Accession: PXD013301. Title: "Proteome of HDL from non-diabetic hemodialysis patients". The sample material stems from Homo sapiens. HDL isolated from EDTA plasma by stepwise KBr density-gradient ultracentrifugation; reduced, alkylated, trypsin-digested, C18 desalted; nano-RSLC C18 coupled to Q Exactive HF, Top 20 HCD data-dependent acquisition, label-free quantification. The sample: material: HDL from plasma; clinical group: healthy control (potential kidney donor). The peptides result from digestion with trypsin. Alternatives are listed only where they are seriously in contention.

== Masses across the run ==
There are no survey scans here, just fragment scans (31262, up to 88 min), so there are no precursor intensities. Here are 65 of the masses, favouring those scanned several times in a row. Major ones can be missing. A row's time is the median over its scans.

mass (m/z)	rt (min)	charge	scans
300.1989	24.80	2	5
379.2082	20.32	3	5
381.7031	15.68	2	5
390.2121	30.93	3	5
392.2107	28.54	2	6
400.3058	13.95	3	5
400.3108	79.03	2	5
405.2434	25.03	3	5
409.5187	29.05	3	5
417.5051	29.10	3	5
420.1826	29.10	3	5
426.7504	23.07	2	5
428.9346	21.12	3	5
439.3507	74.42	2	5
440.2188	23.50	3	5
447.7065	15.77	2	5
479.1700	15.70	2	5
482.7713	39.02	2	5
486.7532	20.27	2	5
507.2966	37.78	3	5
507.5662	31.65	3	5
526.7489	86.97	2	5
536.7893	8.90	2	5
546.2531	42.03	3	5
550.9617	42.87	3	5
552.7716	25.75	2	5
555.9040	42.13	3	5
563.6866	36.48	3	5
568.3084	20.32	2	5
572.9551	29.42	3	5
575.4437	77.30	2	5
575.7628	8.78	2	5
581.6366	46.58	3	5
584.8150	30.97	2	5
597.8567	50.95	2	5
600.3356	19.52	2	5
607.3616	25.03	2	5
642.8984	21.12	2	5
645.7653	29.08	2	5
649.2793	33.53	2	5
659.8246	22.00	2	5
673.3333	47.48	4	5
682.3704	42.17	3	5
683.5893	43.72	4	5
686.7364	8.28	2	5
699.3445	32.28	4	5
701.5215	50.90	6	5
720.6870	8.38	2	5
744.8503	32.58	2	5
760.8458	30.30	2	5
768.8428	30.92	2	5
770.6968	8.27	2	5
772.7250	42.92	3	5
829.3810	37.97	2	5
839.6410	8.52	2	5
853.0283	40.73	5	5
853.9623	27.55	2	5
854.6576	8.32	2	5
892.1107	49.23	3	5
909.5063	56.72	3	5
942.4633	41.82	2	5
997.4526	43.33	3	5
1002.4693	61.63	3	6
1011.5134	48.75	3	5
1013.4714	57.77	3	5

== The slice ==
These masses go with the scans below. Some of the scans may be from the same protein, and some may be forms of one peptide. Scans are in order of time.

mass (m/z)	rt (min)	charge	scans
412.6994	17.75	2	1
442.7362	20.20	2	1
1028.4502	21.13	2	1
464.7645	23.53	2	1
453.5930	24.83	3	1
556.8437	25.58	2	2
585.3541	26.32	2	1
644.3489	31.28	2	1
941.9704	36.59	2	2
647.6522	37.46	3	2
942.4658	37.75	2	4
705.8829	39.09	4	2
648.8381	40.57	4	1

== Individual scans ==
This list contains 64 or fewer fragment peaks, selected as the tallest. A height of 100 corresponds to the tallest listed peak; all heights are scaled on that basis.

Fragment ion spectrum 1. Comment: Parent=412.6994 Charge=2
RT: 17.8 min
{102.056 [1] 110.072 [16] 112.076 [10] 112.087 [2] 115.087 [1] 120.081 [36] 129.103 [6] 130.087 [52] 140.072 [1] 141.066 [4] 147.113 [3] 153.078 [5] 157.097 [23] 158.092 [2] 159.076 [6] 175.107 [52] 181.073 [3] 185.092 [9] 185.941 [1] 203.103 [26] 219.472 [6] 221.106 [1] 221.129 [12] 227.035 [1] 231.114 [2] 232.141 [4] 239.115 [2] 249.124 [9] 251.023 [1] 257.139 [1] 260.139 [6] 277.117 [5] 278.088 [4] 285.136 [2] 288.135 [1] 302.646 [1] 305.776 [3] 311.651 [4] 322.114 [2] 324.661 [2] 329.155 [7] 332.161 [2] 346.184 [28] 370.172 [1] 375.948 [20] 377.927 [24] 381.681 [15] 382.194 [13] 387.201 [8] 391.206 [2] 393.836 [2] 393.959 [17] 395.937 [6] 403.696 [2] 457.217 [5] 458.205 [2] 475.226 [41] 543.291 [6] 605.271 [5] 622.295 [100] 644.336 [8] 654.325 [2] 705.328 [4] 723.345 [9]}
Peak annotations:
232.141,y2 +GR
346.184,y3 +N
475.226,y4 +E
622.295,y5 +F
311.651,y5(2+)
723.345,y6 +T
203.103,b2 +TT
158.092,y1-NH3
329.155,y3-NH3
457.217,y4-H2O
605.271,y5-NH3
302.646,y5-H2O(2+)
705.328,y6-H2O
185.092,b2-H2O
332.161,b3-H2O
175.107,a2
403.696,precursor-H2O(2+)
221.129,int(TF-CO)
231.114,int(TF-H2O)
249.124,int(TF)
277.117,int(FE)
102.056,imm E
112.087,imm R-NH3
120.081,imm F
Peptide: TTFENGR
Est. probability: 99%
Could also be: none close
From: Apolipoprotein D (APOD, P05090)

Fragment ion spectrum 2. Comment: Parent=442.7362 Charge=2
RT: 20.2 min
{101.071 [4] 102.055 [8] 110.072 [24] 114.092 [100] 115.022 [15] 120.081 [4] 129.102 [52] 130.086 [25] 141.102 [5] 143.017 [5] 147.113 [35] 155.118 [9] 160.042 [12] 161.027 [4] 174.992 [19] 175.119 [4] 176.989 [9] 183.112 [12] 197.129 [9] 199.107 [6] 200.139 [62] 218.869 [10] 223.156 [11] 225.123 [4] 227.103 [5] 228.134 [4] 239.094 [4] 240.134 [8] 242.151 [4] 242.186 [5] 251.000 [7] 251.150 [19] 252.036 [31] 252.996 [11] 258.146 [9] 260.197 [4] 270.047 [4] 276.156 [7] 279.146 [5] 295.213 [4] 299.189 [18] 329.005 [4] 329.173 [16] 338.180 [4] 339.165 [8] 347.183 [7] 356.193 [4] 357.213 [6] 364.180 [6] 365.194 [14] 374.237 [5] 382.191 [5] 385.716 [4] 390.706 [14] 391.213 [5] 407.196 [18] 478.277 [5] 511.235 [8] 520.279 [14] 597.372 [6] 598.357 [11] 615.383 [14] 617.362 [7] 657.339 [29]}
Peak annotations:
147.113,y1 +K
276.156,y2 +E
407.196,y3 +M
520.279,y4 +I
657.339,y5 +H
329.173,y5(2+)
385.716,y6(2+) +I
228.134,b2 +NI
365.194,b3 +H
478.277,b4 +I
129.102,y1-H2O
130.086,y1-NH3
258.146,y2-H2O
347.183,b3-H2O
200.139,a2
382.191,int(HIM)
511.235,int(HIME)
102.055,imm E
110.072,imm H
Peptide: NIHIMEK
Est. probability: 99%
Could also be: none close
From: Serum paraoxonase/lactonase 3 (PON3, Q15166)

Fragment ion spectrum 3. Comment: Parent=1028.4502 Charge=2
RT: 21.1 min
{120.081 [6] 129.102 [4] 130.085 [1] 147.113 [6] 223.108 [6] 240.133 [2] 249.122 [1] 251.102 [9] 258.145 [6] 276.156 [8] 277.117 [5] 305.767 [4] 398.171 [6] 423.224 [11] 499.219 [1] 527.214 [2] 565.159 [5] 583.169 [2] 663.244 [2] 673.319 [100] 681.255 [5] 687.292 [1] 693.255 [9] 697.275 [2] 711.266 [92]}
Peak annotations:
147.113,y1 +K
423.224,y3 +EF
673.319,y5 +YS
251.102,b2 +YS
129.102,y1-H2O
130.085,y1-NH3
223.108,a2
240.133,int(EK-H2O)
249.122,int(EF-CO)
258.145,int(EK)
277.117,int(EF)
527.214,int(YSEF)
120.081,imm F
Peptide: YSMEKIM(+15.99)PEEEYSEFK
Est. probability: 85%
Could also be: YSM(+15.99)EKIMPEEEYSEFK - 5%
From: Ras GTPase-activating protein 1 (RASA1, P20936)

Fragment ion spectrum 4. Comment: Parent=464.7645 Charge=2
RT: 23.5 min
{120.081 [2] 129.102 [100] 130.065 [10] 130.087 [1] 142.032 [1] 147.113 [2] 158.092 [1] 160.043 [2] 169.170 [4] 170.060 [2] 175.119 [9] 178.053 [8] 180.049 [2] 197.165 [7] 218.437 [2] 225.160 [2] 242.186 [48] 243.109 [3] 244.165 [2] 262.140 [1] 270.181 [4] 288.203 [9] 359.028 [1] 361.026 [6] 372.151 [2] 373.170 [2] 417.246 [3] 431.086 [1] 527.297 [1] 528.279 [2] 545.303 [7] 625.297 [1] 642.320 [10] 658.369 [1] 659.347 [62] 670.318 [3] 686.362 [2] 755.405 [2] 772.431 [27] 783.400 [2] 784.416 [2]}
Peak annotations:
175.119,y1 +R
288.203,y2 +L
417.246,y3 +E
545.303,y4 +Q
659.347,y5 +N
772.431,y6 +L
270.181,b2 +(+57.02)-VL
158.092,y1-NH3
527.297,y4-H2O
528.279,y4-NH3
642.320,y5-NH3
755.405,y6-NH3
129.102,a1
242.186,a2
243.109,int(NQ)
372.151,int(NQE)
Peptide: (+57.02)-VLNQELR
Est. probability: 85%
Could also be: none of these - 15%
From: Apolipoprotein D (APOD, P05090)

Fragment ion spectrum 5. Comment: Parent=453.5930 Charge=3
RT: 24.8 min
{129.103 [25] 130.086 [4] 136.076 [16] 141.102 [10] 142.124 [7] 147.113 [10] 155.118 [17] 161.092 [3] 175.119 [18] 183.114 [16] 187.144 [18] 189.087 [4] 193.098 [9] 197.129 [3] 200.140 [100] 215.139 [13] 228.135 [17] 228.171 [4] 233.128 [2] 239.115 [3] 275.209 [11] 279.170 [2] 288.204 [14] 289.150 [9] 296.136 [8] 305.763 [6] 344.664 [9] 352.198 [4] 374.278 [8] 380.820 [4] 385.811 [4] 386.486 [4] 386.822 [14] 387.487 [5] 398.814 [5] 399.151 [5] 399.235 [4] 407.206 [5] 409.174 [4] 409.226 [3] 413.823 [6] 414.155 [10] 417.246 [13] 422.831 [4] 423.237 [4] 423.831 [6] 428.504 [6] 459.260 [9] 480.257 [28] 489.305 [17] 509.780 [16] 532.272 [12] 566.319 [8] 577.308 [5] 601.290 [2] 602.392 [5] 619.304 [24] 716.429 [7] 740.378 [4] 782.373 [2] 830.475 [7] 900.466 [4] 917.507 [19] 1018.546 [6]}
Peak annotations:
147.113,y1 +K
275.209,y2 +K
374.278,y3 +V
489.305,y4 +D
602.392,y5 +I
716.429,y6 +N
830.475,y7 +N
917.507,y8 +S
459.260,y8(2+)
1018.546,y9 +T
509.780,y9(2+)
566.319,y10(2+) +L
228.135,b2 +NI
129.103,y1-H2O
130.086,y1-NH3
900.466,y8-NH3
200.140,a2
Peptide: NILTSNNIDVKK
Est. probability: 99%
Could also be: none close
From: Apolipoprotein D (APOD, P05090)

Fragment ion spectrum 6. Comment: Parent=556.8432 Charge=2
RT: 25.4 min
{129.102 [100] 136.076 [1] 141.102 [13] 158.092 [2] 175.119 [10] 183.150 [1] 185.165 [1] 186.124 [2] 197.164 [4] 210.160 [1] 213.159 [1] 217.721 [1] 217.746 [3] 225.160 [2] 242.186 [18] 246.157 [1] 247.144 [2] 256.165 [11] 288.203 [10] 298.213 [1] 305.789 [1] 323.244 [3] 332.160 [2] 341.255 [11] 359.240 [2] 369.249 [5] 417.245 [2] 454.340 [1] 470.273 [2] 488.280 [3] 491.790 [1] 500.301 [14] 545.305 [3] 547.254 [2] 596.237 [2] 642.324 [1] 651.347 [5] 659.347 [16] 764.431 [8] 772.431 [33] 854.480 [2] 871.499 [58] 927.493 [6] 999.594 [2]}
Against scan 4, this peptide measures about 184.16 Da heavier. Recurring here: scan 4's y1, y2, y3, y4, y5 and y6. Moved by the same mass: that scan's b2 to 454.340 (b4 here).
Peak annotations:
175.119,y1 +R
288.203,y2 +L
417.245,y3 +E
545.305,y4 +Q
659.347,y5 +N
772.431,y6 +L
871.499,y7 +V
999.594,y8 +K
500.301,y8(2+)
242.186,b2 +IK
341.255,b3 +V
454.340,b4 +L
158.092,y1-NH3
642.324,y5-NH3
854.480,y7-NH3
491.790,y8-NH3(2+)
225.160,b2-NH3
323.244,b3-H2O
185.165,int(VL-CO)
213.159,int(VL)
Peptide: IKVLNQELR
Est. probability: 99%
Could also be: none close
From: Apolipoprotein D (APOD, P05090)

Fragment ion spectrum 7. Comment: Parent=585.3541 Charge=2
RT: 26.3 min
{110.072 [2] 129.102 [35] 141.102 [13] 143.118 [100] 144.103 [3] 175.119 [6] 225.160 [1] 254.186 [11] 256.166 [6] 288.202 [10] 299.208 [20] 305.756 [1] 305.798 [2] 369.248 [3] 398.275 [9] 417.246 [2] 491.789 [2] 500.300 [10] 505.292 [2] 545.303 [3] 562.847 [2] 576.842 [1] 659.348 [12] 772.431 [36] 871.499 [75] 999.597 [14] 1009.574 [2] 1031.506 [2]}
Against scan 6, this peptide measures about 57.02 Da heavier. Recurring here: that scan's y2, y3, y4, y5, y6, y7, y8 and y8(2+). Moved by the same mass: that scan's b2 to 299.208, b3 to 398.275.
Peak annotations:
175.119,y1 +R
288.202,y2 +L
417.246,y3 +E
545.303,y4 +Q
659.348,y5 +N
772.431,y6 +L
871.499,y7 +V
999.597,y8 +K
500.300,y8(2+)
299.208,b2 +(+57.02)-IK
398.275,b3 +V
491.789,y8-NH3(2+)
143.118,a1
576.842,precursor-NH3(2+)
Peptide: (+57.02)-IKVLNQELR
Est. probability: 85%
Could also be: none of these - 15%
From: Apolipoprotein D (APOD, P05090)

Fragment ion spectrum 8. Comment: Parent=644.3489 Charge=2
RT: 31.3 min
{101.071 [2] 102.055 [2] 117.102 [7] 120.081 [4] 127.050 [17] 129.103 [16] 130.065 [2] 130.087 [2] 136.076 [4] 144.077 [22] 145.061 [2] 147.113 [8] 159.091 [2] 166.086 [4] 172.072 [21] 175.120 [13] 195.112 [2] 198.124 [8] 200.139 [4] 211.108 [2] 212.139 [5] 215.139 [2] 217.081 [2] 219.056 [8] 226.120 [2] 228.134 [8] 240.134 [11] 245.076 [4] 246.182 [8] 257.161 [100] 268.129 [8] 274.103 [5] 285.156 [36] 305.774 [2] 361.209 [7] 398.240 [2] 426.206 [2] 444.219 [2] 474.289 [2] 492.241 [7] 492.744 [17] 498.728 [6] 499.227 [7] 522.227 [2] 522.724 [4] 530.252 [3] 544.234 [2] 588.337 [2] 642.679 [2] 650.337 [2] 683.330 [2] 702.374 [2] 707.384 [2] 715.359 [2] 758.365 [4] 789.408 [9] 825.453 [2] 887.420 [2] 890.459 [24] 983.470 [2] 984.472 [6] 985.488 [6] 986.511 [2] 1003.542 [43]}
Peak annotations:
147.113,y1 +K
246.182,y2 +V
361.209,y3 +D
474.289,y4 +I
588.337,y5 +N
702.374,y6 +N
789.408,y7 +S
890.459,y8 +T
1003.542,y9 +L
172.072,b1 +(+57.02)-N
285.156,b2 +I
398.240,b3 +L
129.103,y1-H2O
130.087,y1-NH3
986.511,y9-NH3
268.129,b2-NH3
683.330,b6-NH3
144.077,a1
257.161,a2
200.139,int(NI-CO)
215.139,int(LT)
228.134,int(NI)
Peptide: (+57.02)-NILTSNNIDVK
Est. probability: 85%
Could also be: none of these - 15%
From: Apolipoprotein D (APOD, P05090)

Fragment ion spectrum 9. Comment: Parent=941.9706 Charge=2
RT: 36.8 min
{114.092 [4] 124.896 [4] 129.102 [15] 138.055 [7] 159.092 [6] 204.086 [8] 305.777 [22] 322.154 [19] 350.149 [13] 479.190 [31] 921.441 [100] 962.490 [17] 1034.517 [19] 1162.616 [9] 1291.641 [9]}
Peak annotations:
921.441,y8
1034.517,y9 +I
1162.616,y10 +K
1291.641,y11 +E
350.149,b2 +WY
479.190,b3 +E
962.490,b7
322.154,a2
159.092,imm W
Peptide: WYEIEKIPTTFENGR
Est. probability: 90%
Could also be: none close
From: Apolipoprotein D (APOD, P05090)

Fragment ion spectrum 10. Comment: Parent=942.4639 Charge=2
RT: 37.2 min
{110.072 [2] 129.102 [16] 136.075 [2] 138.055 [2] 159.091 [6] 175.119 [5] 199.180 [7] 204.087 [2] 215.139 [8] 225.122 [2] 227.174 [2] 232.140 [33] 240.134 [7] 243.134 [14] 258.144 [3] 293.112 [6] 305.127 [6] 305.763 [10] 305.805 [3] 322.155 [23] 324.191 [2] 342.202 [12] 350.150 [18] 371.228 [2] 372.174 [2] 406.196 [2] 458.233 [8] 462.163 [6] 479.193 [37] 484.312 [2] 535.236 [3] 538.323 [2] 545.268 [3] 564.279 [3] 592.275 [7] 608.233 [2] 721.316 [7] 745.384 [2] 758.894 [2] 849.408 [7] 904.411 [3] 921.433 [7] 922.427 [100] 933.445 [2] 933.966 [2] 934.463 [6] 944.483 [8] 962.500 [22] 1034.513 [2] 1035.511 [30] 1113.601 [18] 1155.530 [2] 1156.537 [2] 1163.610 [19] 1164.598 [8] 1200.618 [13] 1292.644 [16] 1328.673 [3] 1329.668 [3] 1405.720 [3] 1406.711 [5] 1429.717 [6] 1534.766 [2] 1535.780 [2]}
Against scan 9, this peptide measures about 0.99 Da heavier. Recurring here: scan 9's b2, b3 and b7. Shifted by that mass: that scan's y8 to 922.427, y9 to 1035.511, y10 to 1163.610, y11 to 1292.644.
Peak annotations:
175.119,y1 +R
232.140,y2 +G
922.427,y8
1035.511,y9 +I
1163.610,y10 +K
1292.644,y11 +E
1405.720,y12 +I
1534.766,y13 +E
350.150,b2 +WY
479.193,b3 +E
592.275,b4 +I
721.316,b5 +E
849.408,b6 +K
962.500,b7 +I
904.411,y8-H2O
758.894,y13-H2O(2+)
944.483,b7-H2O
322.155,a2
564.279,a4
933.445,precursor-H2O(2+)
215.139,int(EI-CO)
225.122,int(EI-H2O)
240.134,int(EK-H2O)
243.134,int(EI)
258.144,int(EK)
293.112,int(YE)
371.228,int(IEK)
372.174,int(EIE)
406.196,int(YEI)
484.312,int(IEKI)
136.075,imm Y
159.091,imm W
1535.780,y13+i
Peptide: WYEIEKIPTTFEN(+0.98)GR
Est. probability: 95%
Could also be: none close
From: Apolipoprotein D (APOD, P05090)

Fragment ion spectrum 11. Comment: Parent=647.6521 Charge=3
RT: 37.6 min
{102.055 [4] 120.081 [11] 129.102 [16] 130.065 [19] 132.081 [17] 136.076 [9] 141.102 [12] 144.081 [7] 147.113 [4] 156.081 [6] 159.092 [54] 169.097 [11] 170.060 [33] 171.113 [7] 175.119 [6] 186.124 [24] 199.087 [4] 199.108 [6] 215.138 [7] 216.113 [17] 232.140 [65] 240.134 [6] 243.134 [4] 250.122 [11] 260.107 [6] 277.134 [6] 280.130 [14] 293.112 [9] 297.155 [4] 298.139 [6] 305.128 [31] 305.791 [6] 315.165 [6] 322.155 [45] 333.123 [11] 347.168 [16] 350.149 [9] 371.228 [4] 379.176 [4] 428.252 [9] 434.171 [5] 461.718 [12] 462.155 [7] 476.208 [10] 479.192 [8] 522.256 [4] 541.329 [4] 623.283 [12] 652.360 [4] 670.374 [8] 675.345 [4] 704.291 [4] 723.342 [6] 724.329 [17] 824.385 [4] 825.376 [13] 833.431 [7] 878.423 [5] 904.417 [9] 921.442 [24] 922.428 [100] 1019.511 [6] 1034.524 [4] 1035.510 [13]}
Against scan 9, this peptide measures about 58.01 Da heavier. The peaks in common include that scan's b2, b3, y8 and y9.
Peak annotations:
175.119,y1 +R
232.140,y2 +G
723.342,y6
824.385,y7 +T
921.442,y8 +P
1034.524,y9 +I
675.345,y11(2+) +EK(+58.01)
350.149,b2 +WY
479.192,b3 +E
904.417,y8-NH3
322.155,a2
102.055,imm E
120.081,imm F
136.076,imm Y
159.092,imm W
Peptide: WYEIEK(+58.01)IPTTFENGR
Est. probability: 75%
Could also be: none of these - 25%
From: Apolipoprotein D (APOD, P05090), if the peptide is right

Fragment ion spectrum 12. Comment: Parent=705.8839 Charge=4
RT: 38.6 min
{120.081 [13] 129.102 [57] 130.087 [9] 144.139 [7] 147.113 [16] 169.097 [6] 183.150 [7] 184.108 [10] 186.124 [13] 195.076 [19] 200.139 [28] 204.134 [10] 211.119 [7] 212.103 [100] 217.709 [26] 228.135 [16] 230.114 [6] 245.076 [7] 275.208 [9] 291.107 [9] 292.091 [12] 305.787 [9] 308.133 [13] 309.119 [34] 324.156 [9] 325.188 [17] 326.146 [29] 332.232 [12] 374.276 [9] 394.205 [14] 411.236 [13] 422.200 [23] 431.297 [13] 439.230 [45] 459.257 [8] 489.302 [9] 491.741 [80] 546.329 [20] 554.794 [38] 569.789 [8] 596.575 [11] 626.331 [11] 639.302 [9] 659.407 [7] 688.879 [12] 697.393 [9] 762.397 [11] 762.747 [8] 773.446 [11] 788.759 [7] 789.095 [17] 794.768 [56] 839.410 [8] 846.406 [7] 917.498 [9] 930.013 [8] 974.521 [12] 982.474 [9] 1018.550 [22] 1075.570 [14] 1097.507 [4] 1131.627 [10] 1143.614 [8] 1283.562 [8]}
Peak annotations:
147.113,y1 +K
332.232,y2 +K(+57.02)
431.297,y3 +V
546.329,y4 +D
659.407,y5 +I
773.446,y6 +N
974.521,y8 +SN
1075.570,y9 +T
930.013,y16(2+)
794.768,y21(3+)
212.103,b2 +NP
326.146,b3 +N
439.230,b4 +L
129.102,y1-H2O
130.087,y1-NH3
195.076,b2-NH3
308.133,b3-H2O
309.119,b3-NH3
422.200,b4-NH3
846.406,b8-NH3
184.108,a2
411.236,a4
200.139,int(NL-CO)
228.135,int(NL)
324.156,int(PPE)
325.188,int(PNL)
639.302,int(PPETVD)
Peptide: NPNLPPETVDSLKNILTSNNIDVK(+57.02)K
Est. probability: 30%
Could also be: NPNLPPETVDSLK(+57.02)NILTSNNIDVKK - 20%; NPNLPPETVDSLKNILTSNNID(+57.02)VKK - 15%; NPNLPPETVD(+57.02)SLKNILTSNNIDVKK - 10%; none of these - 25%
From: Apolipoprotein D (APOD, P05090), if the peptide is right

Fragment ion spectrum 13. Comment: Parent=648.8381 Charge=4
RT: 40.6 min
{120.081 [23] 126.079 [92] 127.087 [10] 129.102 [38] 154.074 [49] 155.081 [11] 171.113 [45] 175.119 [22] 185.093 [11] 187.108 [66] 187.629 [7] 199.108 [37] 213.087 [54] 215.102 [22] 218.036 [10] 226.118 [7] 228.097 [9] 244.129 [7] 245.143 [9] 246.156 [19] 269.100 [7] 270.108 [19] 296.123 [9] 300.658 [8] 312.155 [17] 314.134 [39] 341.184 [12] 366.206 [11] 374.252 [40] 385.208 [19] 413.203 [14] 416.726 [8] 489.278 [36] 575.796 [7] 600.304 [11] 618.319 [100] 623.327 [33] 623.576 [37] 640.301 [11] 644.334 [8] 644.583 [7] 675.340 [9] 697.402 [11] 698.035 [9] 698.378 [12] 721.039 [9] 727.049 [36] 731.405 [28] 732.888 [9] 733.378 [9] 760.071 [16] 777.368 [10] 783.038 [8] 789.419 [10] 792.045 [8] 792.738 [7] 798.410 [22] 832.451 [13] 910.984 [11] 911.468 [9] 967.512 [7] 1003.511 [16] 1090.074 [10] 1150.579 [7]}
Peak annotations:
911.468,y18(2+)
1003.511,y20(2+) +LA
155.081,b2 +GP
341.184,b4 +SV
698.378,b7 +FPL
129.102,y1-H2O
127.087,a2
120.081,imm F
Peptide: GPSVFPLAPC(+57.02)SRSTSGGTAALGC(+57.02)LVK via the M+2 peak
Est. probability: 30%
Could also be: none of these - 70%
From: Immunoglobulin heavy constant gamma 3 (IGHG3, P01860), if the peptide is right

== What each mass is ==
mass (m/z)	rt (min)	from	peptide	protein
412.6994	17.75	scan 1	TTFENGR	APOD
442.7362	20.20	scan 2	NIHIMEK	PON3
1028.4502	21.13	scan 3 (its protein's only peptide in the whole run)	YSMEKIM(+15.99)PEEEYSEFK (site uncertain)	RASA1 (rests on one peptide)
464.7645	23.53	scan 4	(+57.02)-VLNQELR	APOD
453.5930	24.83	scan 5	NILTSNNIDVKK	APOD
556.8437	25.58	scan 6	IKVLNQELR	APOD
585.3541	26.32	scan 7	(+57.02)-IKVLNQELR	APOD
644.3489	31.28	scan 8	(+57.02)-NILTSNNIDVK	APOD
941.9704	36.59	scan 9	WYEIEKIPTTFENGR	APOD
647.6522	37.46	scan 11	WYEIEK(+58.01)IPTTFENGR (uncertain)	APOD, if the peptide is right
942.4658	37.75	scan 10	WYEIEKIPTTFEN(+0.98)GR	APOD
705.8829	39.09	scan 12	NPNLPPETVDSLKNILTSNNIDVK(+57.02)K (only a guess)	APOD, if the peptide is right
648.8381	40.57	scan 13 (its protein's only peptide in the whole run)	GPSVFPLAPC(+57.02)SRSTSGGTAALGC(+57.02)LVK via the M+2 peak (only a guess)	IGHG3, if the peptide is right (rests on one peptide)

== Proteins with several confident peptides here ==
- Scans 1, 4, 5, 6, 7, 8, 9 and 10: 6 peptides of Apolipoprotein D (APOD, P05090). These scans cover residues 46-60, 74-82 and 165-176 of its 189 residues. Scans 11 and 12 may belong here too.